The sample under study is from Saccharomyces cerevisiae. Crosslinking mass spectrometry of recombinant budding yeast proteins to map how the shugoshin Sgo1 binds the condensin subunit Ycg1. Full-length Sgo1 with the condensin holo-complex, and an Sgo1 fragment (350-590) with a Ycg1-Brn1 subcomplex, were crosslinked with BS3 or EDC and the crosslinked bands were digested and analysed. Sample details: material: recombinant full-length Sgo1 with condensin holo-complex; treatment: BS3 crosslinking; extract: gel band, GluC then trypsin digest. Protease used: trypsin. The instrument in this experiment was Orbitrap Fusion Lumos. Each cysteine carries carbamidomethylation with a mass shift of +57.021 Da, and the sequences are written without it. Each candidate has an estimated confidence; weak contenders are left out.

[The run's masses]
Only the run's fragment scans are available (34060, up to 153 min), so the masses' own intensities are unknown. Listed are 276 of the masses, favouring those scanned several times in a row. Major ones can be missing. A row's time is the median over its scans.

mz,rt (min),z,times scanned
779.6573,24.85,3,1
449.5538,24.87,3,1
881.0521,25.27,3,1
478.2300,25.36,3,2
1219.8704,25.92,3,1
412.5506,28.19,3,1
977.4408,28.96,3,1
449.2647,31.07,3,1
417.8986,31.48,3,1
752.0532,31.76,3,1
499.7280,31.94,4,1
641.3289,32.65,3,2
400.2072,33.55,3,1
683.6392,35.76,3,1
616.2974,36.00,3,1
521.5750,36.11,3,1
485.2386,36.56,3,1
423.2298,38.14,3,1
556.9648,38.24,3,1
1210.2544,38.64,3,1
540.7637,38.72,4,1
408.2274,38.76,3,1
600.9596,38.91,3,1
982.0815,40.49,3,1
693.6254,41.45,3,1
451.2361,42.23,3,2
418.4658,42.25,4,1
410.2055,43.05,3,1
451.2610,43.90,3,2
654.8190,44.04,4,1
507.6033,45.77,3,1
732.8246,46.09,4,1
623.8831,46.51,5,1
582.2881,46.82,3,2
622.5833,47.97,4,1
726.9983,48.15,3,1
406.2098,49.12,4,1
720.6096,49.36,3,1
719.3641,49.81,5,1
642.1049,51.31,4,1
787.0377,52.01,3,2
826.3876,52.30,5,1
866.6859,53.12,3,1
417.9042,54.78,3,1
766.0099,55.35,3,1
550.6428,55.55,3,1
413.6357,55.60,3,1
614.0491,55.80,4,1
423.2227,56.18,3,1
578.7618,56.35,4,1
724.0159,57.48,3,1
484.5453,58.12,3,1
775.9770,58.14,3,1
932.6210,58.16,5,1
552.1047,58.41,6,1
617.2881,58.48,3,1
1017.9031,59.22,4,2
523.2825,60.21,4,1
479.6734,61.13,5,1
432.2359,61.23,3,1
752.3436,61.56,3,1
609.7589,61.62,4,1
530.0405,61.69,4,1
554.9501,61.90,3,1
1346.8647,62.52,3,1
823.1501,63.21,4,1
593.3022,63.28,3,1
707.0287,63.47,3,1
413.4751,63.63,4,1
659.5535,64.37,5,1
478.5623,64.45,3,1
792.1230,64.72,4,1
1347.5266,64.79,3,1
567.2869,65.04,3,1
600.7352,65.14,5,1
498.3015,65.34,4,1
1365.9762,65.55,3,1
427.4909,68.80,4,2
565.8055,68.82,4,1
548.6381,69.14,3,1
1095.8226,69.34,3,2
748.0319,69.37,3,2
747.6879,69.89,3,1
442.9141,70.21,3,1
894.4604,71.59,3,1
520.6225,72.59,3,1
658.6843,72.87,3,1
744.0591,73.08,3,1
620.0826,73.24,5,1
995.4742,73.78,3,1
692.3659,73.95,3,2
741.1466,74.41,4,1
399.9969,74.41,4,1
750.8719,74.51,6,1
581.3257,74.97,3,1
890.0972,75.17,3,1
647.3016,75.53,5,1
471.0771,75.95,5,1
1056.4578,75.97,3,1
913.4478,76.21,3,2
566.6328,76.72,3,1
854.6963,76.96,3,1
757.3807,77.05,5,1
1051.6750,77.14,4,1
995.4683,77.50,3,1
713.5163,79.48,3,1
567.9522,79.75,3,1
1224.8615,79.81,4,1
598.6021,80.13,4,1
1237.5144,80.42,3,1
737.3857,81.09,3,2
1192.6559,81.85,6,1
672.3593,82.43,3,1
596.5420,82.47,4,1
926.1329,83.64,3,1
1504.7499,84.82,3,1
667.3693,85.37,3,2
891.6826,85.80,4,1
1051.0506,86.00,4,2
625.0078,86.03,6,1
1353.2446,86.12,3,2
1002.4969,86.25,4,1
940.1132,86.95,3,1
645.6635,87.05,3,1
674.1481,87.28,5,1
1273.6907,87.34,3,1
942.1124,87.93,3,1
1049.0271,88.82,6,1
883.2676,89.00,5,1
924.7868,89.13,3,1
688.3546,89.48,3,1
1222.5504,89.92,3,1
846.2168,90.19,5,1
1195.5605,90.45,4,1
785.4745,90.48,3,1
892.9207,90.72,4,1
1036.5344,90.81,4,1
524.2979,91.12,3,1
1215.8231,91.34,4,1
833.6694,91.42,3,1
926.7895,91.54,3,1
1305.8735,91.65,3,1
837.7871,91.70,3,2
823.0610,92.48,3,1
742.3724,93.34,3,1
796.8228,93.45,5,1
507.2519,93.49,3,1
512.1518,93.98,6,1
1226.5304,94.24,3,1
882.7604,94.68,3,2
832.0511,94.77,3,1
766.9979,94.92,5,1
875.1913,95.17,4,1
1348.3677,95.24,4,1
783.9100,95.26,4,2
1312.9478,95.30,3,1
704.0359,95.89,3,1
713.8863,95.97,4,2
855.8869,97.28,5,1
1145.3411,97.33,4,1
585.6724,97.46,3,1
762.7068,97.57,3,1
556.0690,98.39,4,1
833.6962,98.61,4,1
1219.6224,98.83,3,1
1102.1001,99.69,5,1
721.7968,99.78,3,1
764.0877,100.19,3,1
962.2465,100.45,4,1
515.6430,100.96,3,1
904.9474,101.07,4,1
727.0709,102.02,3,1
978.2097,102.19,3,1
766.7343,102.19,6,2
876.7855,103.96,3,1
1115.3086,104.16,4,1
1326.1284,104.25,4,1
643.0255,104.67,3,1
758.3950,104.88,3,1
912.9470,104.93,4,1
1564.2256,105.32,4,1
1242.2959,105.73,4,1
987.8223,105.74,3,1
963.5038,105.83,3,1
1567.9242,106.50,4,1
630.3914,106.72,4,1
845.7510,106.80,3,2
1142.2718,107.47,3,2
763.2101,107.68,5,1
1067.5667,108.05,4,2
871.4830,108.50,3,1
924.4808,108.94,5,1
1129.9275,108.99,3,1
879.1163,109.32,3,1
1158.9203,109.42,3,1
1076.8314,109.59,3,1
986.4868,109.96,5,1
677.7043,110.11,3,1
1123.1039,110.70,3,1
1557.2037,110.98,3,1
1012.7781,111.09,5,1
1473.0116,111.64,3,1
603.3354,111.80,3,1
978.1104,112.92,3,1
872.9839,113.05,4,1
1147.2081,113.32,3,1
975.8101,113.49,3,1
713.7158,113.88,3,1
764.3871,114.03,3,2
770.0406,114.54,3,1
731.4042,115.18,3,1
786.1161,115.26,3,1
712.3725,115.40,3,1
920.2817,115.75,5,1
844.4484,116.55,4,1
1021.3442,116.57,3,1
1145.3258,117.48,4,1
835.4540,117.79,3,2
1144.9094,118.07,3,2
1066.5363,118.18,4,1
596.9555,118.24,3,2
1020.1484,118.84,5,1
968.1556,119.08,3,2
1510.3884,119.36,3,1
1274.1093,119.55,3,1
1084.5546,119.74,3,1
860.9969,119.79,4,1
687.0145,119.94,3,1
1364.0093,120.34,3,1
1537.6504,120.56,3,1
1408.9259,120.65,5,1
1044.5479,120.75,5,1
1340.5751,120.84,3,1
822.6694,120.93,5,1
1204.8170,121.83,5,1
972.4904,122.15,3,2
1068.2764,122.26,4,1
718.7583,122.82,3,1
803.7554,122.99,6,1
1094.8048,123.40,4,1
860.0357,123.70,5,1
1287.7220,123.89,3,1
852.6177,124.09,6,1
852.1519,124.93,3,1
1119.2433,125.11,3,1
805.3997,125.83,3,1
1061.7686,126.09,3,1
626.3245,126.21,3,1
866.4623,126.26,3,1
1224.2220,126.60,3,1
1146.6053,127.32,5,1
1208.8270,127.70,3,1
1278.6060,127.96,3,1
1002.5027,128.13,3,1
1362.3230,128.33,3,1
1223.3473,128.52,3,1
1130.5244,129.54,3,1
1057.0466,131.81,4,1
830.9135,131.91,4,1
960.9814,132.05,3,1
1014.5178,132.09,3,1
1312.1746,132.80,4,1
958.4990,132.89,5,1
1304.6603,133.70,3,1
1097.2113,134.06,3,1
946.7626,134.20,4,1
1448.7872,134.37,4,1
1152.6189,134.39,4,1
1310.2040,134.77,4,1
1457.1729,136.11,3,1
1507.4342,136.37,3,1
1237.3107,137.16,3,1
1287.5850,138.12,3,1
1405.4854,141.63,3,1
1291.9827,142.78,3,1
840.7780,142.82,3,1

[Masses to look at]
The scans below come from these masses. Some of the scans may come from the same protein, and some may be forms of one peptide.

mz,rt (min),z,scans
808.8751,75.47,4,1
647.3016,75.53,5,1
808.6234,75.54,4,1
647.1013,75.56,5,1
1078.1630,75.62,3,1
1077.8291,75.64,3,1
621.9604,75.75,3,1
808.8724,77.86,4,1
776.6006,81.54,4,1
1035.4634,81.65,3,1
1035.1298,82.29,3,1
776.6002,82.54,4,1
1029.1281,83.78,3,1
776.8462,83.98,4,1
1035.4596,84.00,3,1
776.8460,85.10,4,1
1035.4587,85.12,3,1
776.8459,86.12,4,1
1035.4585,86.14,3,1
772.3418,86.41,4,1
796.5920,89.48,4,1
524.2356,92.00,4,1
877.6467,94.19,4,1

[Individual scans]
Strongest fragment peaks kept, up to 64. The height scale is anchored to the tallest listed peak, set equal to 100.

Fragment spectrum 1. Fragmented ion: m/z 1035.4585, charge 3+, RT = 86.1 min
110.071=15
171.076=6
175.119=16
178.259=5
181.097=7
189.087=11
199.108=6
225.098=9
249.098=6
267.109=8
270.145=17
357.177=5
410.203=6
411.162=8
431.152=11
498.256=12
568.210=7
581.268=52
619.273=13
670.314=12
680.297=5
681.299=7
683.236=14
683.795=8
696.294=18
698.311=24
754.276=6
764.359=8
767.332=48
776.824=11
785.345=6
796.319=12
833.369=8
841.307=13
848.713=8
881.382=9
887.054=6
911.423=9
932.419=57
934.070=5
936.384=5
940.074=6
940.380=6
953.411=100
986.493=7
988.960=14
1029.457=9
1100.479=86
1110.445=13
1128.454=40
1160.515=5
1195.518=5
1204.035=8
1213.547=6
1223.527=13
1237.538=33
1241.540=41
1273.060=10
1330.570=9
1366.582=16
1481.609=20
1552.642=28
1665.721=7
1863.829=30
Best hit: STVSAN[Deamidated]HSNNDIPTIADEHFWADNYER 90%
Source protein: Condensin complex subunit 2 (BRN1, P38170)
Marked peaks:
* 953.411 = y7
* 1100.479 = y8
* 932.419 = y15++
* 581.268 = y4
* 767.332 = y6
* 1241.540 = b12
* 1128.454 = b11
* 1237.538 = y9
* 1863.829 = y15
* 1552.642 = y12
* 698.311 = b7
* 1481.609 = y11
* 696.294 = y5
* 270.145 = b3-H2O
* 1366.582 = y10
* 175.119 = y1
* 110.071 = imm H
* 988.960 = y16++
* 619.273 = y9++
* 1110.445 = b11-H2O
* 1223.527 = b12-H2O
* 498.256 = int(PTIAD)
* 670.314 = a7
* 189.087 = b2
* 431.152 = int(SNND)
* 776.824 = y12++
* 225.098 = int(HS)
* 881.382 = b9-H2O
* 1029.457 = prec-H2O+++
* 833.369 = y13++
* 267.109 = int(EH)
* 683.795 = y10++
* 1204.035 = y20++
* 411.162 = int(SAN[Deamidated]H)
* 181.097 = int(PT-H2O)
* 1665.721 = y13
* 199.108 = int(PT)
* 249.098 = int(EH-H2O)
* 1213.547 = a12
* 785.345 = b8
* 171.076 = b2-H2O
* 1160.515 = y19++
* 357.177 = b4-H2O
* 936.384 = y7-NH3
* 680.297 = b7-H2O
* 1195.518 = y20-NH3++

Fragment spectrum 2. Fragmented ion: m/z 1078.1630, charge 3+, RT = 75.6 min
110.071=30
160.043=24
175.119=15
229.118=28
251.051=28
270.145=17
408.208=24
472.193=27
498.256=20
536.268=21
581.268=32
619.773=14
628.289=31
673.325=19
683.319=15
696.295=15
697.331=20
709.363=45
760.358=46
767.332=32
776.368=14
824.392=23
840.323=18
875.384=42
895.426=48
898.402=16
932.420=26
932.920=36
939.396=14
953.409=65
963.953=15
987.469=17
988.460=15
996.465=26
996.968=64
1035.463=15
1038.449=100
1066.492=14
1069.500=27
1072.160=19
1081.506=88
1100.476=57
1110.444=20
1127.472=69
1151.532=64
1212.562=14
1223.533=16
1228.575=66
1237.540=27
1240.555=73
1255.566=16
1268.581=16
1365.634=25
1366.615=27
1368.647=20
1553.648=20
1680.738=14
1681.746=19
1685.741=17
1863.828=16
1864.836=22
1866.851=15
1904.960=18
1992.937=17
Best hit: STVSANHSNNDIPTIADEHFWADNYERK via the M+1 peak 90%
Source protein: Condensin complex subunit 2 (BRN1, P38170)
Marked peaks:
* 1081.506 = y8
* 1240.555 = b12
* 1127.472 = b11
* 1228.575 = y9
* 996.968 = y16++ isotope
* 895.426 = y7
* 709.363 = y5
* 767.332 = b8-NH3
* 110.071 = imm H
* 996.465 = y16++
* 1365.634 = y10
* 824.392 = y6
* 697.331 = b7
* 1110.444 = b11-NH3
* 498.256 = int(PTIAD)
* 1681.746 = y13 isotope
* 1072.160 = prec-NH3+++
* 987.469 = y16-H2O++
* 270.145 = b3-H2O
* 898.402 = b9
* 1223.533 = b12-NH3
* 1866.851 = b18
* 683.319 = y10++
* 1680.738 = y13
* 1212.562 = a12
* 776.368 = b15++

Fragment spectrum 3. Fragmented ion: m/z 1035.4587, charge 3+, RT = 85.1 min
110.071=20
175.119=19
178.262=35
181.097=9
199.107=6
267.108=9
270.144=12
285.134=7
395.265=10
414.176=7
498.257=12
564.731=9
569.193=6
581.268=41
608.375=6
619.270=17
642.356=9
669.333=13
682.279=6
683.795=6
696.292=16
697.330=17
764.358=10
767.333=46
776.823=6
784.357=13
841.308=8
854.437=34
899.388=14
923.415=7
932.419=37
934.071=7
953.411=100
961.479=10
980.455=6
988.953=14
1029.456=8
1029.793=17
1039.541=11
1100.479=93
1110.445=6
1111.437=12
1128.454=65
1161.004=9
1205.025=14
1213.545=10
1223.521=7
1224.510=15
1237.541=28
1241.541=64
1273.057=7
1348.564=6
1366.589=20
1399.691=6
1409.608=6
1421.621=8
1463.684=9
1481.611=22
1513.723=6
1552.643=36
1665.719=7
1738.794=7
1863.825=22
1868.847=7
The same precursor as scan 1. A modification may sit on another residue here, which would move the fragments between the two sites. Recurring here: that scan's y10++, y11, y12, y12++, y13, y15, y15++ and y16++.
Best hit: STVSANHSN[Deamidated]NDIPTIADEHFWADNYER 90%; alternatively STVSANHSNN[Deamidated]DIPTIADEHFWADNYER 5%
Source protein: Condensin complex subunit 2 (BRN1, P38170)
Marked peaks for the leading candidate:
* 953.411 = y7
* 1100.479 = y8
* 1128.454 = b11
* 1241.541 = b12
* 767.333 = y6
* 581.268 = y4
* 932.419 = y15++
* 1552.643 = y12
* 1237.541 = y9
* 1481.611 = y11
* 1863.825 = y15
* 110.071 = imm H
* 1366.589 = y10
* 175.119 = y1
* 1029.793 = prec-NH3+++
* 697.330 = b7
* 619.270 = y9++
* 696.292 = y5
* 1224.510 = b12-NH3
* 988.953 = y16++
* 1205.025 = b22++
* 899.388 = b9
* 669.333 = a7
* 784.357 = b8
* 498.257 = int(PTIAD)
* 270.144 = b3-H2O
* 1111.437 = b11-NH3
* 1213.545 = a12
* 564.731 = b11++
* 181.097 = int(PT-H2O)
* 1161.004 = y19++
* 267.108 = int(EH)
* 1421.621 = b14-H2O
* 1029.456 = prec-H2O+++
* 1223.521 = b12-H2O
* 923.415 = y15-H2O++
* 1738.794 = b17
* 1665.719 = y13
* 285.134 = int(HF)
* 1273.057 = y21++
* 414.176 = int(EHF)
* 1110.445 = b11-H2O
* 683.795 = y10++
* 980.455 = y16-NH3++
* 1348.564 = y10-H2O
* 776.823 = y12++
* 199.107 = int(PT)

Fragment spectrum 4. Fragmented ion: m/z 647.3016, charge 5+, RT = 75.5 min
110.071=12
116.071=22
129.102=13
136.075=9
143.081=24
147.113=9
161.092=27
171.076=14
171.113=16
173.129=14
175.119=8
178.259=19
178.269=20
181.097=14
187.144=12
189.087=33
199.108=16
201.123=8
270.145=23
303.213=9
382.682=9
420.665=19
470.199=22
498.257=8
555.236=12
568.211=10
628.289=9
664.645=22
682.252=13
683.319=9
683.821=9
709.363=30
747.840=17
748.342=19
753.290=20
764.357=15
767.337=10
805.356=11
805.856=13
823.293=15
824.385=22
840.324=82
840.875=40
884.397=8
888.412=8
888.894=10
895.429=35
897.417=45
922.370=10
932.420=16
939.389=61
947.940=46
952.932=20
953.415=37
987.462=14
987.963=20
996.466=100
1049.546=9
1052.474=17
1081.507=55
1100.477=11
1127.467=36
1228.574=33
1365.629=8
Best hit: STVSANHSNNDIPTIADEHFWADNYERK via the M+1 peak 99%
Source protein: Condensin complex subunit 2 (BRN1, P38170)
Marked peaks:
* 996.466 = y16++
* 1081.507 = y8
* 947.940 = y15++
* 897.417 = y14++
* 840.875 = y13++
* 1127.467 = b11
* 895.429 = y7
* 189.087 = b2
* 1228.574 = y9
* 709.363 = y5
* 161.092 = a2
* 270.145 = b3-H2O
* 664.645 = y16+++
* 824.385 = y6
* 987.963 = y16-NH3++
* 748.342 = y11++ isotope
* 747.840 = y11++
* 171.113 = int(PT-CO)
* 199.108 = int(PT)
* 181.097 = int(PT-H2O)
* 171.076 = b2-H2O
* 173.129 = int(TV-CO)
* 987.462 = y16-H2O++
* 129.102 = y1-H2O
* 805.856 = y12++ isotope
* 555.236 = b11-H2O++
* 110.071 = imm H
* 805.356 = y12++
* 888.894 = y14-NH3++
* 767.337 = b8-NH3
* 683.821 = y10++ isotope
* 136.075 = imm Y
* 683.319 = y10++
* 303.213 = y2
* 147.113 = y1
* 201.123 = int(TV)
* 498.257 = int(PTIAD)
* 1365.629 = y10
* 888.412 = y14-H2O++

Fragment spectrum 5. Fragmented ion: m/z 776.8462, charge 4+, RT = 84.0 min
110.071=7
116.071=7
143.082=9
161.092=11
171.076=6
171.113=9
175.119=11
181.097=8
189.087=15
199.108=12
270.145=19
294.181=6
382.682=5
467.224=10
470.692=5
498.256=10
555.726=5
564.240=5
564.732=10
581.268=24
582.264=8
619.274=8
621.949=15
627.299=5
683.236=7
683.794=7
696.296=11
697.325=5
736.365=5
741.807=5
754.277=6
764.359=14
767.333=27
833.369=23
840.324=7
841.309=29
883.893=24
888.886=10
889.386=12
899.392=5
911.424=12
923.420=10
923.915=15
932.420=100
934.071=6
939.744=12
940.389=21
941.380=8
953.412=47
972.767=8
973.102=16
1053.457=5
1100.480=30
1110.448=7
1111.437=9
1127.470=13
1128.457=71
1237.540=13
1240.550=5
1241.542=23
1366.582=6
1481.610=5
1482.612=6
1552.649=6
Same neutral mass as scan 3, at another charge. The peaks in common include that scan's y8, y9, y9++, y10, y10++, y11, y12 and y15++.
Best hit: STVSANHSN[Deamidated]NDIPTIADEHFWADNYER 75%; alternatively STVSAN[Deamidated]HSNNDIPTIADEHFWADNYER 10%; alternatively STVSANHSNN[Deamidated]DIPTIADEHFWADNYER 10%
Source protein: Condensin complex subunit 2 (BRN1, P38170)
Marked peaks for the leading candidate:
* 932.420 = y15++
* 1128.457 = b11
* 953.412 = y7
* 1100.480 = y8
* 767.333 = y6
* 883.893 = y14++
* 581.268 = y4
* 1241.542 = b12
* 833.369 = y13++
* 270.145 = b3-H2O
* 973.102 = y25+++ isotope
* 923.915 = y15-NH3++
* 621.949 = y15+++
* 189.087 = b2
* 1237.540 = y9
* 199.108 = int(PT)
* 939.744 = y24+++
* 161.092 = a2
* 696.296 = y5
* 175.119 = y1
* 498.256 = int(PTIAD)
* 923.420 = y15-H2O++
* 467.224 = y3
* 564.732 = b11++
* 1111.437 = b11-NH3
* 171.113 = int(PT-CO)
* 619.274 = y9++
* 181.097 = int(PT-H2O)
* 972.767 = y25+++
* 683.794 = y10++
* 110.071 = imm H
* 1110.448 = b11-H2O
* 1552.649 = y12
* 171.076 = b2-H2O
* 1482.612 = y11 isotope
* 1366.582 = y10
* 1481.610 = y11
* 564.240 = y4-NH3
* 555.726 = b11-H2O++
* 899.392 = b9
* 627.299 = int(PTIADE)
* 697.325 = b7

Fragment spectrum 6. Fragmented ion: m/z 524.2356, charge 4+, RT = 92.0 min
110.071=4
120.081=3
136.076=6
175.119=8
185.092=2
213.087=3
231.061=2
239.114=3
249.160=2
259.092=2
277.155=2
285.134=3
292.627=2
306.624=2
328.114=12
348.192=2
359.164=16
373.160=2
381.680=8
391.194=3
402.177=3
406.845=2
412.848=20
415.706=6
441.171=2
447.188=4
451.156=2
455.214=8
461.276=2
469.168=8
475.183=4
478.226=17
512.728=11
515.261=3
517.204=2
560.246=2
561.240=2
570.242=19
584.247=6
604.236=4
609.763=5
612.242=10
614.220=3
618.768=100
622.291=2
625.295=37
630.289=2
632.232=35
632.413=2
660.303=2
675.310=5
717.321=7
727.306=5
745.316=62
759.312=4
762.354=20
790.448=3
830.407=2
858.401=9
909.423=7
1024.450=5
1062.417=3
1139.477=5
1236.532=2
Best hit: N[Deamidated]DTHYLLPDDFHFSTDR 98%
Source protein: Condensin complex subunit 2 (BRN1, P38170)
Marked peaks:
* 618.768 = y10++
* 745.316 = b6
* 625.295 = y5
* 632.232 = b5
* 412.848 = y10+++
* 762.354 = y6
* 570.242 = y9++
* 478.226 = y4
* 328.114 = int(PDD)
* 512.728 = y8++
* 612.242 = int(PDDFH)
* 858.401 = b7
* 175.119 = y1
* 455.214 = y7++
* 381.680 = y6++
* 469.168 = b4
* 909.423 = y7
* 717.321 = a6
* 584.247 = b10-H2O++
* 136.076 = imm Y
* 1139.477 = y9
* 727.306 = b6-H2O
* 675.310 = y11++
* 1024.450 = y8
* 609.763 = y10-H2O++
* 475.183 = int(PDDF)
* 759.312 = int(PDDFHF)
* 604.236 = a5
* 110.071 = imm H
* 285.134 = int(FH)
* 213.087 = int(PD)
* 402.177 = int(THY)
* 120.081 = imm F
* 515.261 = int(THYL)
* 391.194 = y3
* 239.114 = int(TH)
* 614.220 = b5-H2O
* 441.171 = a4
* 373.160 = b6++
* 249.160 = int(YL-CO)
* 231.061 = b2
* 277.155 = int(YL)
* 517.204 = int(DTHY)
* 830.407 = a7
* 561.240 = y9-H2O++
* 451.156 = b4-H2O
* 660.303 = y16+++
* 1236.532 = y10
* 185.092 = int(PD-CO)

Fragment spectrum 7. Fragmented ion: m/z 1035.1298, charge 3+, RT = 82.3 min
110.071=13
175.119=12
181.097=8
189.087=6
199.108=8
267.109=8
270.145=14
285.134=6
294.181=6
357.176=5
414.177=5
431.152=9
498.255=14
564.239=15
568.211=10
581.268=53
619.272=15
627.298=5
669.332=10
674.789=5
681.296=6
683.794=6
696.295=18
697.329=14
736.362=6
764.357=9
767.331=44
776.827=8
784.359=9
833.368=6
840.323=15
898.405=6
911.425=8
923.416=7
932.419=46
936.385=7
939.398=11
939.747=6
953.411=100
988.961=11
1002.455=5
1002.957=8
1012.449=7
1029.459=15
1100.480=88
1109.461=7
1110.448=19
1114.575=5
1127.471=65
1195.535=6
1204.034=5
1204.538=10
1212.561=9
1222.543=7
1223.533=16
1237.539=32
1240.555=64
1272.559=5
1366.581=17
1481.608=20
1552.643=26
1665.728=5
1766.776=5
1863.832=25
Compared with scan 1, this peptide measures about 0.99 Da lighter. Shared peaks include that scan's y12, y12++, y13, y13++, y15, y15++, y16++ and y20++. Moved by the same mass: that scan's b7 to 697.329, b8 to 784.359, b11 to 1127.471, b12 to 1240.555.
Best hit: STVSANHSNNDIPTIADEHFWADNYER 99%
Source protein: Condensin complex subunit 2 (BRN1, P38170)
Marked peaks:
* 953.411 = y7
* 1100.480 = y8
* 1127.471 = b11
* 1240.555 = b12
* 581.268 = y4
* 932.419 = y15++
* 767.331 = y6
* 1237.539 = y9
* 1552.643 = y12
* 1863.832 = y15
* 1481.608 = y11
* 1110.448 = b11-NH3
* 696.295 = y5
* 1366.581 = y10
* 1223.533 = b12-NH3
* 564.239 = b11++
* 619.272 = y9++
* 1029.459 = prec-NH3+++
* 697.329 = b7
* 270.145 = b3-H2O
* 498.255 = int(PTIAD)
* 110.071 = imm H
* 175.119 = y1
* 988.961 = y16++
* 669.332 = a7
* 1204.538 = b22++
* 1212.561 = a12
* 784.359 = b8
* 431.152 = int(SNND)
* 267.109 = int(EH)
* 776.827 = y12++
* 199.108 = int(PT)
* 1002.957 = b19++ isotope
* 181.097 = int(PT-H2O)
* 1012.449 = b10
* 1222.543 = b12-H2O
* 1109.461 = b11-H2O
* 923.416 = y15-H2O++
* 936.385 = y7-NH3
* 833.368 = y13++
* 285.134 = int(HF)
* 189.087 = b2
* 683.794 = y10++
* 1195.535 = b22-H2O++
* 898.405 = b9
* 1204.034 = y20++
* 414.177 = int(EHF)
* 627.298 = int(PTIADE)
* 1665.728 = y13
* 1766.776 = y14
* 1002.455 = b19++
* 1272.559 = y21++
* 674.789 = y10-H2O++
* 357.176 = b4-H2O

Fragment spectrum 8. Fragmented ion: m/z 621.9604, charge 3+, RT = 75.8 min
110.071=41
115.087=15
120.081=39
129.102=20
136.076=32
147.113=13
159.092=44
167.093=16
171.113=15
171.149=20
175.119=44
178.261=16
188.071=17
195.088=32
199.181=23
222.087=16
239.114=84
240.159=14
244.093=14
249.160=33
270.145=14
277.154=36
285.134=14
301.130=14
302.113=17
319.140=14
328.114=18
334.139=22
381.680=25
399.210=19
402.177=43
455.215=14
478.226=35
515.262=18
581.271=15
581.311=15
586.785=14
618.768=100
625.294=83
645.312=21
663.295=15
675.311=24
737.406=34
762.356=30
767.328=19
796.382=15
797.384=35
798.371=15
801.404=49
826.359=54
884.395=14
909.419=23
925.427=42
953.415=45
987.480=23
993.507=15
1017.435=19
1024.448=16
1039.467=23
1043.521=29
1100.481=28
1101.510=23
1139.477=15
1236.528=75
Against scan 6, this peptide measures about 230.05 Da lighter. Shared peaks include scan 6's y6++, y7, y7++, y8, y9, y10, y10++ and y11++. Shifted by that mass: scan 6's b4 to 239.114 (b2 here), b5 to 402.177 (b3 here), b6 to 515.262 (b4 here).
Best hit: THYLLPDDFHFSTDR 99%
Source protein: Condensin complex subunit 2 (BRN1, P38170)
Marked peaks:
* 618.768 = y10++
* 239.114 = b2
* 625.294 = y5
* 1236.528 = y10
* 175.119 = y1
* 402.177 = b3
* 110.071 = imm H
* 120.081 = imm F
* 277.154 = int(YL)
* 478.226 = y4
* 249.160 = int(YL-CO)
* 136.076 = imm Y
* 762.356 = y6
* 381.680 = y6++
* 675.311 = y11++
* 909.419 = y7
* 515.262 = b4
* 328.114 = int(PDD)
* 1024.448 = y8
* 1139.477 = y9
* 285.134 = int(FH)
* 301.130 = int(HY)
* 455.215 = y7++

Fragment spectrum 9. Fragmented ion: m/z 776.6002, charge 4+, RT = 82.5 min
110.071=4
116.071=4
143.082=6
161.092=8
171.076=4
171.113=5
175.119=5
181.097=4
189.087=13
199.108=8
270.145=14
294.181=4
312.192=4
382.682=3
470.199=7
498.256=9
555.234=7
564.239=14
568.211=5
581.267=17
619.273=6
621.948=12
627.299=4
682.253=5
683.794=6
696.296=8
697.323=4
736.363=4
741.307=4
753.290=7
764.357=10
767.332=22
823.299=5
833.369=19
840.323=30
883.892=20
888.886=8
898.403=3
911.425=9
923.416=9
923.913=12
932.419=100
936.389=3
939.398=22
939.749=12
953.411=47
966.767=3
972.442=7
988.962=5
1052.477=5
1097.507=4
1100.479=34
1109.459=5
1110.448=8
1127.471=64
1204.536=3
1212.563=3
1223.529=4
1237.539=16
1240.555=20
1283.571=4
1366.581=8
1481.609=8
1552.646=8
Same neutral mass as scan 7, in a different charge state and at about the same time. The peaks in common include that scan's y9++, y10, y10++, y11, y12, y13++, y15++ and y16++.
Best hit: STVSANHSNNDIPTIADEHFWADNYER 99%
Source protein: Condensin complex subunit 2 (BRN1, P38170)
Marked peaks:
* 932.419 = y15++
* 1127.471 = b11
* 953.411 = y7
* 1100.479 = y8
* 767.332 = y6
* 1240.555 = b12
* 883.892 = y14++
* 833.369 = y13++
* 581.267 = y4
* 1237.539 = y9
* 270.145 = b3-H2O
* 564.239 = b11++
* 189.087 = b2
* 923.913 = y15-NH3++
* 621.948 = y15+++
* 923.416 = y15-H2O++
* 498.256 = int(PTIAD)
* 696.296 = y5
* 1552.646 = y12
* 1110.448 = b11-NH3
* 1366.581 = y10
* 1481.609 = y11
* 199.108 = int(PT)
* 161.092 = a2
* 555.234 = b11-H2O++
* 972.442 = y25+++
* 619.273 = y9++
* 683.794 = y10++
* 171.113 = int(PT-CO)
* 988.962 = y16++
* 1109.459 = b11-H2O
* 175.119 = y1
* 741.307 = y11++
* 294.181 = int(IPT-H2O)
* 181.097 = int(PT-H2O)
* 171.076 = b2-H2O
* 1223.529 = b12-NH3
* 697.323 = b7
* 110.071 = imm H
* 627.299 = int(PTIADE)
* 312.192 = int(IPT)
* 1212.563 = a12
* 898.403 = b9
* 936.389 = y7-NH3

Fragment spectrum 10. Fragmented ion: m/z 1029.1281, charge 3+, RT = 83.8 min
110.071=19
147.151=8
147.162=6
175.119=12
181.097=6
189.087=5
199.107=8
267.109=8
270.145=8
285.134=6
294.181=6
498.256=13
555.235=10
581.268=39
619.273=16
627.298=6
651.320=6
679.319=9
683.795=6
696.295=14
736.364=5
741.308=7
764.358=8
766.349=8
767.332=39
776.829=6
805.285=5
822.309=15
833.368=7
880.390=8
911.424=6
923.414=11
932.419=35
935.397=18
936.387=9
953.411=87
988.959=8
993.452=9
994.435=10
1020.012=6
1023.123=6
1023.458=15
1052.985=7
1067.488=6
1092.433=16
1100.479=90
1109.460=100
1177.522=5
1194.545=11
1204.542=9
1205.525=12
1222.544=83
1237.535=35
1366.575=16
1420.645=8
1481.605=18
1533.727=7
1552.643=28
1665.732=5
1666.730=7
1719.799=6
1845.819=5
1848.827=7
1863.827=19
Against scan 7, this peptide measures about 18.01 Da lighter. Shared peaks include scan 7's y11, y12, y12++, y13, y13++, y15, y15++ and y16++. Moved by the same mass: that scan's b7 to 679.319, b8 to 766.349, b9 to 880.390, b10 to 994.435, b11 to 1109.460.
Best hit: STVS[Dehydrated]ANHSNNDIPTIADEHFWADNYER 60%; alternatively STVSANHS[Dehydrated]NNDIPTIADEHFWADNYER 15%; alternatively ST[Dehydrated]VSANHSNNDIPTIADEHFWADNYER 5%
Source protein: Condensin complex subunit 2 (BRN1, P38170), if the peptide is right
Marked peaks for the leading candidate:
* 1109.460 = b11
* 1100.479 = y8
* 953.411 = y7
* 1222.544 = b12
* 581.268 = y4
* 767.332 = y6
* 1237.535 = y9
* 932.419 = y15++
* 1552.643 = y12
* 110.071 = imm H
* 1863.827 = y15
* 1481.605 = y11
* 935.397 = y7-H2O
* 619.273 = y9++
* 1092.433 = b11-NH3
* 1366.575 = y10
* 1023.458 = prec-NH3+++
* 696.295 = y5
* 498.256 = int(PTIAD)
* 175.119 = y1
* 1205.525 = b12-NH3
* 1194.545 = a12
* 923.414 = y15-H2O++
* 555.235 = b11++
* 994.435 = b10
* 679.319 = b7
* 993.452 = b19++
* 1204.542 = b12-H2O
* 936.387 = y7-NH3
* 270.145 = b3-H2O
* 988.959 = y16++
* 267.109 = int(EH)
* 880.390 = b9
* 1420.645 = b14
* 199.107 = int(PT)
* 766.349 = b8
* 1533.727 = b15
* 1848.827 = b18
* 1666.730 = y13 isotope
* 741.308 = y11++
* 833.368 = y13++
* 1719.799 = b17
* 181.097 = int(PT-H2O)
* 651.320 = a7
* 285.134 = int(HF)
* 1023.123 = prec-H2O+++
* 683.795 = y10++
* 627.298 = int(PTIADE)
* 776.829 = y12++
* 1665.732 = y13
* 189.087 = b2
* 1845.819 = y15-H2O

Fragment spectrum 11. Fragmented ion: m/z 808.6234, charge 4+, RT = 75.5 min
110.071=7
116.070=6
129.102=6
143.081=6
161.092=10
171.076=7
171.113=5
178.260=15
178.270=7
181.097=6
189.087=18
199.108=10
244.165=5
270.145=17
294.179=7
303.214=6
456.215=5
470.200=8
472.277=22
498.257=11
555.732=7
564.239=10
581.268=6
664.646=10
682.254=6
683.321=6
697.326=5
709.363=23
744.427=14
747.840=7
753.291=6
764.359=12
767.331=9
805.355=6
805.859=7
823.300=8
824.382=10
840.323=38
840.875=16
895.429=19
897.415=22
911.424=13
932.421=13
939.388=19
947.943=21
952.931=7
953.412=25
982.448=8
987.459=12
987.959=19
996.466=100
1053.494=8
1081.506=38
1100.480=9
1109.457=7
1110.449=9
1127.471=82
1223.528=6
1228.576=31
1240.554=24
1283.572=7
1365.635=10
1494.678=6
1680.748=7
Against scan 9, the neutral mass is about 128.09 Da heavier. Recurring here: that scan's b2, b7, b11, b11++ and b12. Shifted by that mass: that scan's y1 to 303.214 (y2 here), y4 to 709.363 (y5 here), y5 to 824.382 (y6 here), y6 to 895.429 (y7 here), y7 to 1081.506 (y8 here).
Best hit: STVSANHSNNDIPTIADEHFWADNYERK 99%
Source protein: Condensin complex subunit 2 (BRN1, P38170)
Marked peaks:
* 996.466 = y16++
* 1127.471 = b11
* 1081.506 = y8
* 1228.576 = y9
* 1240.554 = b12
* 709.363 = y5
* 897.415 = y14++
* 947.943 = y15++
* 987.959 = y16-NH3++
* 895.429 = y7
* 189.087 = b2
* 270.145 = b3-H2O
* 840.875 = y13++
* 987.459 = y16-H2O++
* 498.257 = int(PTIAD)
* 1365.635 = y10
* 161.092 = a2
* 199.108 = int(PT)
* 564.239 = b11++
* 664.646 = y16+++
* 824.382 = y6
* 1110.449 = b11-NH3
* 767.331 = b8-NH3
* 1680.748 = y13
* 1109.457 = b11-H2O
* 747.840 = y11++
* 805.859 = y12++ isotope
* 110.071 = imm H
* 171.076 = b2-H2O
* 1494.678 = y11
* 683.321 = y10++
* 181.097 = int(PT-H2O)
* 1223.528 = b12-NH3
* 129.102 = y1-H2O
* 805.355 = y12++
* 303.214 = y2
* 697.326 = b7
* 171.113 = int(PT-CO)

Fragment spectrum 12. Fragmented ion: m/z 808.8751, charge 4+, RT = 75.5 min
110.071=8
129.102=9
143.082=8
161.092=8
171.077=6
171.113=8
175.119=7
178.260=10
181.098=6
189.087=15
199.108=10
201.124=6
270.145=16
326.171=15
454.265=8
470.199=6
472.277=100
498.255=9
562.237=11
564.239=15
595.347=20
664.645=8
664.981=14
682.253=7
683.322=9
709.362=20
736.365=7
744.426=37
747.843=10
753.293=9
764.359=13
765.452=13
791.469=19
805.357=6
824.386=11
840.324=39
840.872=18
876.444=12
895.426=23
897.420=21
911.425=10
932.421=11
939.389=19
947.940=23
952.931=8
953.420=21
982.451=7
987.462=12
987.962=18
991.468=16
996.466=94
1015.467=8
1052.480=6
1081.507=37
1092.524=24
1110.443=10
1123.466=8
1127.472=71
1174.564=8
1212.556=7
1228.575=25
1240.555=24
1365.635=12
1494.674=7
Best hit: STVSANHSNNDIPTIADEHFWADNYERK via the M+1 peak 99%
Source protein: Condensin complex subunit 2 (BRN1, P38170)
Marked peaks:
* 996.466 = y16++
* 1127.472 = b11
* 1081.507 = y8
* 1228.575 = y9
* 1240.555 = b12
* 947.940 = y15++
* 895.426 = y7
* 897.420 = y14++
* 709.362 = y5
* 987.962 = y16-NH3++
* 840.872 = y13++
* 270.145 = b3-H2O
* 189.087 = b2
* 564.239 = b11++
* 326.171 = int(DIP)
* 664.981 = y16+++ isotope
* 987.462 = y16-H2O++
* 1365.635 = y10
* 824.386 = y6
* 747.843 = y11++
* 1110.443 = b11-NH3
* 199.108 = int(PT)
* 683.322 = y10++
* 129.102 = y1-H2O
* 498.255 = int(PTIAD)
* 171.113 = int(PT-CO)
* 161.092 = a2
* 110.071 = imm H
* 664.645 = y16+++
* 1494.674 = y11
* 1212.556 = a12
* 201.124 = int(TV)
* 805.357 = y12++
* 171.077 = b2-H2O
* 181.098 = int(PT-H2O)

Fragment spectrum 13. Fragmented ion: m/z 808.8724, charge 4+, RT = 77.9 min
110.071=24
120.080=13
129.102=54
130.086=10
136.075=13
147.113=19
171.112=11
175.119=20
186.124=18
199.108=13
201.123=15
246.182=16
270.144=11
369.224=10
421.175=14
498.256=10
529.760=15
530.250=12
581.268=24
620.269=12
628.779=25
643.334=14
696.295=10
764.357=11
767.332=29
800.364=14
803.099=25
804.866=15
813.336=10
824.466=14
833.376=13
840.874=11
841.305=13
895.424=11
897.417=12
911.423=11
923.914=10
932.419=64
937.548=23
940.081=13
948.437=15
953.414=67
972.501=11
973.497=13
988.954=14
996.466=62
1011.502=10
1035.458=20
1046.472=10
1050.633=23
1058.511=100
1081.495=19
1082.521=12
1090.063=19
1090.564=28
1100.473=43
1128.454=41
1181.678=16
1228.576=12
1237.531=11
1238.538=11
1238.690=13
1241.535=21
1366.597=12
Best hit: STVSAN[Deamidated]HSNNDIPTIADEHFWADNYERK 35%; alternatively STVSANHSNN[Deamidated]DIPTIADEHFWADNYERK 25%; alternatively STVSANHSN[Deamidated]NDIPTIADEHFWADNYERK 20%
Source protein: Condensin complex subunit 2 (BRN1, P38170)
Marked peaks for the leading candidate:
* 996.466 = y16++
* 129.102 = y1-H2O
* 1128.454 = b11
* 767.332 = b8-H2O
* 110.071 = imm H
* 1241.535 = b12
* 1081.495 = y8
* 147.113 = y1
* 120.080 = imm F
* 136.075 = imm Y
* 199.108 = y4+++
* 1228.576 = y9
* 897.417 = y14++
* 840.874 = y13++
* 895.424 = y7
* 270.144 = b3-H2O
* 130.086 = y1-NH3
* 498.256 = int(PTIAD)

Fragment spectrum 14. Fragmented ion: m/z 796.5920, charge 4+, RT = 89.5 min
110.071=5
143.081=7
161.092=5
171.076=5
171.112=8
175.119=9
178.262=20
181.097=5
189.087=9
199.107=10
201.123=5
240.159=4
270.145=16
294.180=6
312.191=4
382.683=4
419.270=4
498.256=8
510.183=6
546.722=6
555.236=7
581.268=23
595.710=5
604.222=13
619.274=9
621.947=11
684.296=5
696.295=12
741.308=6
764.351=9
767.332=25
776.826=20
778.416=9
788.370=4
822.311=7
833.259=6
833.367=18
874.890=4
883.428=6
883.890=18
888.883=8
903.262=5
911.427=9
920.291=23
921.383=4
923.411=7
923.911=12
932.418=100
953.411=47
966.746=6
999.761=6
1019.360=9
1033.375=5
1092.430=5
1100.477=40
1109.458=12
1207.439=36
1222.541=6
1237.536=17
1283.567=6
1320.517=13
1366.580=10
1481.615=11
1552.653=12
Best hit: STVSANHS[Phospho]NNDIPTIADEHFWADNYER 50%; alternatively STVS[Phospho]ANHSNNDIPTIADEHFWADNYER 30%; alternatively S[Phospho]TVSANHSNNDIPTIADEHFWADNYER 10%; alternatively ST[Phospho]VSANHSNNDIPTIADEHFWADNYER 5%
Source protein: Condensin complex subunit 2 (BRN1, P38170)
Marked peaks for the leading candidate:
* 932.418 = y15++
* 953.411 = y7
* 1100.477 = y8
* 1207.439 = b11
* 767.332 = y6
* 581.268 = y4
* 776.826 = y12++
* 833.367 = y13++
* 883.890 = y14++
* 1237.536 = y9
* 270.145 = b3-H2O
* 604.222 = b11++
* 1320.517 = b12
* 696.295 = y5
* 1109.458 = b11-H3PO4
* 1552.653 = y12
* 923.911 = y15-NH3++
* 621.947 = y15+++
* 1481.615 = y11
* 1366.580 = y10
* 199.107 = int(PT)
* 189.087 = b2
* 175.119 = y1
* 619.274 = y9++
* 498.256 = int(PTIAD)
* 171.112 = int(PT-CO)
* 923.411 = y15-H2O++
* 555.236 = b11-H3PO4++
* 1222.541 = b12-H3PO4
* 294.180 = int(IPT-H2O)
* 741.308 = y11++
* 161.092 = a2
* 201.123 = int(TV)
* 110.071 = imm H
* 181.097 = int(PT-H2O)
* 595.710 = b11-NH3++
* 171.076 = b2-H2O
* 874.890 = y14-H2O++
* 312.191 = int(IPT)

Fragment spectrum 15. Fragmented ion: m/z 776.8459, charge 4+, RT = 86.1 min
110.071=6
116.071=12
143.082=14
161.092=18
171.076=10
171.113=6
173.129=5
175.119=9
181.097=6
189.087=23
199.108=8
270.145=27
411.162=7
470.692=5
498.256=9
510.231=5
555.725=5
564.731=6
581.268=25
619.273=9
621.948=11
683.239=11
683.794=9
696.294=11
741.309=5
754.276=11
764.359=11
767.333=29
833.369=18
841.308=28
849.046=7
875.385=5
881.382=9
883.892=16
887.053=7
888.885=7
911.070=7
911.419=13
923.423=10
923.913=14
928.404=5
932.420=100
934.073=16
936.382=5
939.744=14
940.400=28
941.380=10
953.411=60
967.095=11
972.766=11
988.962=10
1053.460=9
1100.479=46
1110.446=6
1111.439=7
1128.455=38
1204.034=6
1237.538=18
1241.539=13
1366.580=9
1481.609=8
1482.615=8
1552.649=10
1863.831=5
Same neutral mass as scan 3, in a different charge state. A modification may sit on another residue here, which would move the fragments between the two sites. Recurring here: scan 3's y9++, y10, y10++, y11, y12, y15, y15++ and y16++.
Best hit: STVSAN[Deamidated]HSNNDIPTIADEHFWADNYER 75%; alternatively STVSANHSN[Deamidated]NDIPTIADEHFWADNYER 15%
Source protein: Condensin complex subunit 2 (BRN1, P38170)
Marked peaks for the leading candidate:
* 932.420 = y15++
* 953.411 = y7
* 1100.479 = y8
* 1128.455 = b11
* 767.333 = y6
* 270.145 = b3-H2O
* 581.268 = y4
* 189.087 = b2
* 161.092 = a2
* 1237.538 = y9
* 833.369 = y13++
* 883.892 = y14++
* 923.913 = y15-NH3++
* 939.744 = y24+++
* 1241.539 = b12
* 621.948 = y15+++
* 696.294 = y5
* 972.766 = y25+++
* 1552.649 = y12
* 171.076 = b2-H2O
* 988.962 = y16++
* 881.382 = b9-H2O
* 1366.580 = y10
* 498.256 = int(PTIAD)
* 175.119 = y1
* 683.794 = y10++
* 619.273 = y9++
* 1482.615 = y11 isotope
* 199.108 = int(PT)
* 1481.609 = y11
* 411.162 = int(SAN[Deamidated]H)
* 887.053 = y22+++
* 1111.439 = b11-NH3
* 1204.034 = y20++
* 110.071 = imm H
* 181.097 = int(PT-H2O)
* 564.731 = b11++
* 1110.446 = b11-H2O
* 171.113 = int(PT-CO)
* 555.725 = b11-H2O++
* 875.385 = y14-NH3++
* 741.309 = y11++
* 1863.831 = y15
* 936.382 = y7-NH3

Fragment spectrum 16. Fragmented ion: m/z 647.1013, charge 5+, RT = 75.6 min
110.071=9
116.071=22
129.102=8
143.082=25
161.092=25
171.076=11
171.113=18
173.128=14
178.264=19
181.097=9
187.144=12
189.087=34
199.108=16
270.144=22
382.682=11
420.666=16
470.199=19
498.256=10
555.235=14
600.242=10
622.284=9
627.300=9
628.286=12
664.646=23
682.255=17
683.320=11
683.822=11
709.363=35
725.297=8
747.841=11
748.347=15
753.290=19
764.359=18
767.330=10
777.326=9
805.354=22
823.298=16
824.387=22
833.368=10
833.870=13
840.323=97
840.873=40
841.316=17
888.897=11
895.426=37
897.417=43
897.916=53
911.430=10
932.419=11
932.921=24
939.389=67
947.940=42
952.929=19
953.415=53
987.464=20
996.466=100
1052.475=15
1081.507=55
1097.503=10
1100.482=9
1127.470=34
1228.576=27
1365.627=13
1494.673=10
The same neutral mass as scan 11, at another charge and at about the same time. Shared peaks include that scan's y11, y11++, y12++, y13++, y14++, y15++, y16++ and y16+++.
Best hit: STVSANHSNNDIPTIADEHFWADNYERK 99%
Source protein: Condensin complex subunit 2 (BRN1, P38170)
Marked peaks:
* 996.466 = y16++
* 1081.507 = y8
* 897.916 = y14++ isotope
* 897.417 = y14++
* 947.940 = y15++
* 840.873 = y13++
* 895.426 = y7
* 709.363 = y5
* 189.087 = b2
* 1127.470 = b11
* 1228.576 = y9
* 161.092 = a2
* 664.646 = y16+++
* 824.387 = y6
* 270.144 = b3-H2O
* 805.354 = y12++
* 987.464 = y16-H2O++
* 171.113 = int(PT-CO)
* 199.108 = int(PT)
* 748.347 = y11++ isotope
* 555.235 = b11-H2O++
* 1365.627 = y10
* 683.822 = y10++ isotope
* 888.897 = y14-NH3++
* 683.320 = y10++
* 747.841 = y11++
* 171.076 = b2-H2O
* 767.330 = b8-NH3
* 498.256 = int(PTIAD)
* 1494.673 = y11
* 181.097 = int(PT-H2O)
* 110.071 = imm H
* 627.300 = int(PTIADE)
* 129.102 = y1-H2O

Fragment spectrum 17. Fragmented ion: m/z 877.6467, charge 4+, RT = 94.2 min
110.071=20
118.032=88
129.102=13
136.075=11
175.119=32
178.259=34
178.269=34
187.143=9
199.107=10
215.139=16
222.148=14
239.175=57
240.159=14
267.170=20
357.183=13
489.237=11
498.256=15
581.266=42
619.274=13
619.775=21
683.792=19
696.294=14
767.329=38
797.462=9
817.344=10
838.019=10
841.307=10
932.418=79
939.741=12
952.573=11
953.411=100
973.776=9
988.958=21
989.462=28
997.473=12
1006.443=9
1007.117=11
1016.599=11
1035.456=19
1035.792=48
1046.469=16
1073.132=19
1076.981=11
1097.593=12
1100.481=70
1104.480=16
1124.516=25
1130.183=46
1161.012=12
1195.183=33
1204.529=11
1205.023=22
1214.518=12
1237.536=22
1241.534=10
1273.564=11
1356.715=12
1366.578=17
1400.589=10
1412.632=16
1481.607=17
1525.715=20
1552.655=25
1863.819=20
Relative to scan 9, the neutral mass is about 404.19 Da heavier. Recurring here: that scan's y9, y9++, y10, y10++, y11, y12, y15++ and y16++.
Best hit: FEKSTVSANHSNNDIPTIADEHFWADNYER 90%
Source protein: Condensin complex subunit 2 (BRN1, P38170)
Marked peaks:
* 953.411 = y7
* 932.418 = y15++
* 1100.481 = y8
* 581.266 = y4
* 767.329 = y6
* 175.119 = y1
* 989.462 = y16++ isotope
* 1552.655 = y12
* 1237.536 = y9
* 988.958 = y16++
* 110.071 = imm H
* 1863.819 = y15
* 683.792 = y10++
* 1481.607 = y11
* 1366.578 = y10
* 1046.469 = y17++
* 498.256 = int(PTIAD)
* 696.294 = y5
* 619.274 = y9++
* 136.075 = imm Y

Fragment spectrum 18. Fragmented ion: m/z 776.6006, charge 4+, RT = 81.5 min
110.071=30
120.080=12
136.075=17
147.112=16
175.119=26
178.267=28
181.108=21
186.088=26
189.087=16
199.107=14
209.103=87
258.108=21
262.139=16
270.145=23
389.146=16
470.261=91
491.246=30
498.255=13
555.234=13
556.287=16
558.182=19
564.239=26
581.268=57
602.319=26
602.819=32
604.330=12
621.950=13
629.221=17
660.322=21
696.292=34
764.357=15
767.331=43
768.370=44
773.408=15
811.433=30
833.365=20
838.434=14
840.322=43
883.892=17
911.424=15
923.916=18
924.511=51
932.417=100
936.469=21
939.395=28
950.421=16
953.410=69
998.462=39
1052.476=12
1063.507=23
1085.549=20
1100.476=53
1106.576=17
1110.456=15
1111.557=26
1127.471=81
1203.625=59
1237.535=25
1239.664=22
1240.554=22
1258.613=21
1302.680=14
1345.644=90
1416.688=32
The same precursor as scan 9. Recurring here: that scan's y6, y7, y8, y9, y13++, y14++, y15++ and y15+++.
Best hit: STVSANHSNNDIPTIADEHFWADNYER 90%
Source protein: Condensin complex subunit 2 (BRN1, P38170)
Marked peaks:
* 932.417 = y15++
* 1127.471 = b11
* 953.410 = y7
* 581.268 = y4
* 1100.476 = y8
* 767.331 = y6
* 696.292 = y5
* 110.071 = imm H
* 564.239 = b11++
* 175.119 = y1
* 1237.535 = y9
* 270.145 = b3-H2O
* 1240.554 = b12
* 833.365 = y13++
* 883.892 = y14++
* 136.075 = imm Y
* 189.087 = b2
* 498.255 = int(PTIAD)
* 555.234 = b11-H2O++
* 621.950 = y15+++
* 120.080 = imm F

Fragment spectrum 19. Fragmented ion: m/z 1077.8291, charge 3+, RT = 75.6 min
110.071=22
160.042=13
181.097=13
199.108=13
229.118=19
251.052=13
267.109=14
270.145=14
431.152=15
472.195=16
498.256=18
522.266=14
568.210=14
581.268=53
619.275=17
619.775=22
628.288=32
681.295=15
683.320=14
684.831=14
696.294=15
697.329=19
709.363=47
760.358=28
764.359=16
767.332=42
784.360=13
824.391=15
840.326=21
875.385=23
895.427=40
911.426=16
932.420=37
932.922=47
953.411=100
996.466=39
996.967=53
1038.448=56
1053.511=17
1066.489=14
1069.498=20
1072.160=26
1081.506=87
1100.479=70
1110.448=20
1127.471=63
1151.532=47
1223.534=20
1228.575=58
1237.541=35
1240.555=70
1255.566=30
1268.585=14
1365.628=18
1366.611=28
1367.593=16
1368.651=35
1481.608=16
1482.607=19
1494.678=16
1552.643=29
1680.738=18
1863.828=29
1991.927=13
The same neutral mass as scan 11, in a different charge state and at about the same time. Recurring here: scan 11's y7, y8, y9, y10, y10++, y11, y13 and y16++.
Best hit: STVSANHSNNDIPTIADEHFWADNYERK 90%
Source protein: Condensin complex subunit 2 (BRN1, P38170)
Marked peaks:
* 1081.506 = y8
* 1240.555 = b12
* 1127.471 = b11
* 1228.575 = y9
* 996.967 = y16++ isotope
* 709.363 = y5
* 767.332 = b8-NH3
* 895.427 = y7
* 996.466 = y16++
* 1072.160 = prec-NH3+++
* 110.071 = imm H
* 1223.534 = b12-NH3
* 1110.448 = b11-NH3
* 697.329 = b7
* 498.256 = int(PTIAD)
* 1680.738 = y13
* 1365.628 = y10
* 1494.678 = y11
* 824.391 = y6
* 431.152 = int(SNND)
* 683.320 = y10++
* 270.145 = b3-H2O
* 784.360 = b8
* 1991.927 = y16

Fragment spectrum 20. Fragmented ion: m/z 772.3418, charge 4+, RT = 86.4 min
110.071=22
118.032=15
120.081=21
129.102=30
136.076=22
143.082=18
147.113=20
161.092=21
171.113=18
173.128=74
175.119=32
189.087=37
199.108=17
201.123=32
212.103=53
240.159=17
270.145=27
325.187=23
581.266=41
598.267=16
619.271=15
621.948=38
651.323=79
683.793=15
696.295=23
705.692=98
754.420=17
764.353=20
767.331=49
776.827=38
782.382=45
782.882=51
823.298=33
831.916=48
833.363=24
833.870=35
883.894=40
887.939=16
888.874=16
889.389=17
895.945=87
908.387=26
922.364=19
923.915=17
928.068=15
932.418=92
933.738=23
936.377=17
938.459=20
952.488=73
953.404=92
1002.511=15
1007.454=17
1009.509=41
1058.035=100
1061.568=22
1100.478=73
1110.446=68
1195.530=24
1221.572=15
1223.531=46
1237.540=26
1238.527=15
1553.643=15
Best hit: STVSANHSN[Ammonia-loss]NDIPTIADEHFWADNYER 30%; alternatively STVSANHSNN[Ammonia-loss]DIPTIADEHFWADNYER 30%; alternatively STVSAN[Ammonia-loss]HSNNDIPTIADEHFWADNYER 15%
Source protein: Condensin complex subunit 2 (BRN1, P38170), if the peptide is right
Marked peaks for the leading candidate:
* 932.418 = y15++
* 953.404 = y7
* 173.128 = int(TV-CO)
* 1100.478 = y8
* 1110.446 = b11
* 767.331 = y6
* 1223.531 = b12
* 581.266 = y4
* 883.894 = y14++
* 621.948 = y15+++
* 776.827 = y12++
* 189.087 = b2
* 833.870 = y13++ isotope
* 201.123 = int(TV)
* 175.119 = y1
* 270.145 = b3-H2O
* 1237.540 = y9
* 1195.530 = y20++
* 833.363 = y13++
* 933.738 = y24+++
* 696.295 = y5
* 110.071 = imm H
* 136.076 = imm Y
* 120.081 = imm F
* 161.092 = a2
* 171.113 = int(PT-CO)
* 199.108 = int(PT)
* 936.377 = y7-NH3
* 683.793 = y10++
* 619.271 = y9++

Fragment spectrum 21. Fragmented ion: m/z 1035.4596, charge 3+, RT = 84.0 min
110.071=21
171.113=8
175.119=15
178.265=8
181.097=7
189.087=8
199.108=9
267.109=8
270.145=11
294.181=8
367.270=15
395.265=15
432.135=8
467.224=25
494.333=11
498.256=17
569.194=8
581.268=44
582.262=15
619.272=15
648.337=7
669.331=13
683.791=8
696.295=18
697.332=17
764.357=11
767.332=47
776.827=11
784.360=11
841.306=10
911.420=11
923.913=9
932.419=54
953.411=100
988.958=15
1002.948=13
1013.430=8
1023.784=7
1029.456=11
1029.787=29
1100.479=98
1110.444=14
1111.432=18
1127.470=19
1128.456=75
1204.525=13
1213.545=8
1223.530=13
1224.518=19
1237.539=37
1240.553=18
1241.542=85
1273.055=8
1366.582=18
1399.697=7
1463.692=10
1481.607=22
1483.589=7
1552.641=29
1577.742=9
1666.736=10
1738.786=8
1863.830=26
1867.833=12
Same precursor as scan 3. A modification may sit on another residue here, which would move the fragments between the two sites. Shared peaks include that scan's y10++, y11, y12, y12++, y15, y15++, y16++ and y21++.
Best hit: STVSANHSNN[Deamidated]DIPTIADEHFWADNYER 70%; alternatively STVSANHSN[Deamidated]NDIPTIADEHFWADNYER 25%
Source protein: Condensin complex subunit 2 (BRN1, P38170)
Marked peaks for the leading candidate:
* 953.411 = y7
* 1100.479 = y8
* 1241.542 = b12
* 1128.456 = b11
* 932.419 = y15++
* 767.332 = y6
* 581.268 = y4
* 1237.539 = y9
* 1552.641 = y12
* 1029.787 = prec-NH3+++
* 1863.830 = y15
* 467.224 = y3
* 1481.607 = y11
* 110.071 = imm H
* 1224.518 = b12-NH3
* 696.295 = y5
* 1111.432 = b11-NH3
* 1366.582 = y10
* 498.256 = int(PTIAD)
* 697.332 = b7
* 619.272 = y9++
* 175.119 = y1
* 988.958 = y16++
* 1110.444 = b11-H2O
* 1223.530 = b12-H2O
* 1002.948 = b19++
* 669.331 = a7
* 1204.525 = y20++
* 1867.833 = b18
* 784.360 = b8
* 776.827 = y12++
* 1029.456 = prec-H2O+++
* 270.145 = b3-H2O
* 199.108 = int(PT)
* 923.913 = y15-NH3++
* 1273.055 = y21++
* 1738.786 = b17
* 1213.545 = a12
* 267.109 = int(EH)
* 432.135 = int(SNN[Deamidated]D)
* 189.087 = b2
* 683.791 = y10++
* 171.113 = int(PT-CO)
* 1013.430 = b10
* 181.097 = int(PT-H2O)

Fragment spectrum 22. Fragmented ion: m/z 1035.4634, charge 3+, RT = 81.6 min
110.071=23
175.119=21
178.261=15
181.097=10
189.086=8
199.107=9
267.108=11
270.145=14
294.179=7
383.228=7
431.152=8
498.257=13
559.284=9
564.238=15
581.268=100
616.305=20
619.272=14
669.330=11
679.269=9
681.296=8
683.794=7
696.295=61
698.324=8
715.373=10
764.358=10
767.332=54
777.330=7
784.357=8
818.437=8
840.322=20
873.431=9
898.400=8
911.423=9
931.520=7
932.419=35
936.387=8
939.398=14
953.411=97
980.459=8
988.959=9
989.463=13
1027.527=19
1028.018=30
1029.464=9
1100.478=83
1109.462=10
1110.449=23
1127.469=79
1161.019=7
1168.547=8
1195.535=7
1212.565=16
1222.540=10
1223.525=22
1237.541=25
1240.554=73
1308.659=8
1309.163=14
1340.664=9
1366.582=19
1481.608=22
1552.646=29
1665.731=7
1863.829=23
Best hit: STVSANHSNNDIPTIADEHFWADNYER via the M+1 peak 99%
Source protein: Condensin complex subunit 2 (BRN1, P38170)
Marked peaks:
* 581.268 = y4
* 953.411 = y7
* 1100.478 = y8
* 1127.469 = b11
* 1240.554 = b12
* 696.295 = y5
* 767.332 = y6
* 932.419 = y15++
* 1552.646 = y12
* 1237.541 = y9
* 110.071 = imm H
* 1110.449 = b11-NH3
* 1863.829 = y15
* 1223.525 = b12-NH3
* 1481.608 = y11
* 175.119 = y1
* 1366.582 = y10
* 1212.565 = a12
* 564.238 = b11++
* 619.272 = y9++
* 270.145 = b3-H2O
* 498.257 = int(PTIAD)
* 989.463 = y16++ isotope
* 267.108 = int(EH)
* 1109.462 = b11-H2O
* 181.097 = int(PT-H2O)
* 1222.540 = b12-H2O
* 988.959 = y16++
* 1029.464 = prec-NH3+++
* 199.107 = int(PT)
* 679.269 = y5-NH3
* 936.387 = y7-NH3
* 898.400 = b9
* 784.357 = b8
* 189.086 = b2
* 431.152 = int(SNND)
* 1665.731 = y13
* 683.794 = y10++
* 383.228 = int(PTIA)
* 1195.535 = b22-H2O++

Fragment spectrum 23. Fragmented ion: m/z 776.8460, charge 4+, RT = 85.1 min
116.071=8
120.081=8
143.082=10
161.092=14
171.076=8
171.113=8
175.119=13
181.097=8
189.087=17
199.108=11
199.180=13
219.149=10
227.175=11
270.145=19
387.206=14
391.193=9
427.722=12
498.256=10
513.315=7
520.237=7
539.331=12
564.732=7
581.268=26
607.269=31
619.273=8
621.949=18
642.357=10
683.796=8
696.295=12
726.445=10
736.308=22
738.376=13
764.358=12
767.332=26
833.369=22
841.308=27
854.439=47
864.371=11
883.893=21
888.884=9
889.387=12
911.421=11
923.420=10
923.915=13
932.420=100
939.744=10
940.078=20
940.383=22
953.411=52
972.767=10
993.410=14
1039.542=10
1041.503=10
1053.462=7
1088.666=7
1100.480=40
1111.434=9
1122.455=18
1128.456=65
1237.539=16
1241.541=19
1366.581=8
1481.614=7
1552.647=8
Best hit: STVSAN[Deamidated]HSNNDIPTIADEHFWADNYER 40%; alternatively STVSANHSN[Deamidated]NDIPTIADEHFWADNYER 40%; alternatively STVSANHSNN[Deamidated]DIPTIADEHFWADNYER 15%
Source protein: Condensin complex subunit 2 (BRN1, P38170)
Marked peaks for the leading candidate:
* 932.420 = y15++
* 1128.456 = b11
* 953.411 = y7
* 1100.480 = y8
* 767.332 = y6
* 581.268 = y4
* 833.369 = y13++
* 883.893 = y14++
* 940.078 = y24+++ isotope
* 270.145 = b3-H2O
* 1241.541 = b12
* 621.949 = y15+++
* 189.087 = b2
* 1237.539 = y9
* 161.092 = a2
* 923.915 = y15-H2O++ isotope
* 175.119 = y1
* 696.295 = y5
* 199.108 = int(PT)
* 923.420 = y15-H2O++
* 972.767 = y25+++
* 498.256 = int(PTIAD)
* 939.744 = y24+++
* 1111.434 = b11-NH3
* 619.273 = y9++
* 171.113 = int(PT-CO)
* 1366.581 = y10
* 120.081 = imm F
* 181.097 = int(PT-H2O)
* 1552.647 = y12
* 171.076 = b2-H2O
* 683.796 = y10++
* 1481.614 = y11
* 564.732 = b11++

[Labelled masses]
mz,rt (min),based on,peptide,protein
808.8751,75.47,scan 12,STVSANHSNNDIPTIADEHFWADNYERK via the M+1 peak,BRN1
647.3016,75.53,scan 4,STVSANHSNNDIPTIADEHFWADNYERK via the M+1 peak,BRN1
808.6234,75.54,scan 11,STVSANHSNNDIPTIADEHFWADNYERK,BRN1
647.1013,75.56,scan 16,STVSANHSNNDIPTIADEHFWADNYERK,BRN1
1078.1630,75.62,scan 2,STVSANHSNNDIPTIADEHFWADNYERK via the M+1 peak,BRN1
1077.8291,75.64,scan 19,STVSANHSNNDIPTIADEHFWADNYERK,BRN1
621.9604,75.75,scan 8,THYLLPDDFHFSTDR,BRN1
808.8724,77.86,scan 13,STVSAN[Deamidated]HSNNDIPTIADEHFWADNYERK (site uncertain),BRN1
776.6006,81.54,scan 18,STVSANHSNNDIPTIADEHFWADNYER,BRN1
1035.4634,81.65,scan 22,STVSANHSNNDIPTIADEHFWADNYER via the M+1 peak,BRN1
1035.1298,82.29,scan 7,STVSANHSNNDIPTIADEHFWADNYER,BRN1
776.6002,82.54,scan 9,STVSANHSNNDIPTIADEHFWADNYER,BRN1
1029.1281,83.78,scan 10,STVS[Dehydrated]ANHSNNDIPTIADEHFWADNYER (uncertain),"BRN1, if the peptide is right"
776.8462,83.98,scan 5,STVSANHSN[Deamidated]NDIPTIADEHFWADNYER (site uncertain),BRN1
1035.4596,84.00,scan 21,STVSANHSNN[Deamidated]DIPTIADEHFWADNYER (site uncertain),BRN1
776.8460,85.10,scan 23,STVSAN[Deamidated]HSNNDIPTIADEHFWADNYER (site uncertain),BRN1
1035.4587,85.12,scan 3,STVSANHSN[Deamidated]NDIPTIADEHFWADNYER (site uncertain),BRN1
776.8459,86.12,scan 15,STVSAN[Deamidated]HSNNDIPTIADEHFWADNYER (site uncertain),BRN1
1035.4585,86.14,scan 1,STVSAN[Deamidated]HSNNDIPTIADEHFWADNYER,BRN1
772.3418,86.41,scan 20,STVSANHSN[Ammonia-loss]NDIPTIADEHFWADNYER (only a guess),"BRN1, if the peptide is right"
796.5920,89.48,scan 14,STVSANHS[Phospho]NNDIPTIADEHFWADNYER (site uncertain),BRN1
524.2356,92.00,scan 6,N[Deamidated]DTHYLLPDDFHFSTDR,BRN1
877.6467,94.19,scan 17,FEKSTVSANHSNNDIPTIADEHFWADNYER,BRN1

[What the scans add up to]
- Scans 1, 2, 3, 4, 5, 6, 7, 8, 9, 11, 12, 13, 14, 15, 16, 17, 18, 19, 21, 22 and 23: 5 peptides of Condensin complex subunit 2 (BRN1, P38170). These scans cover residues 492-508 and 538-568 of its 754 residues. Scans 10 and 20 may belong here too.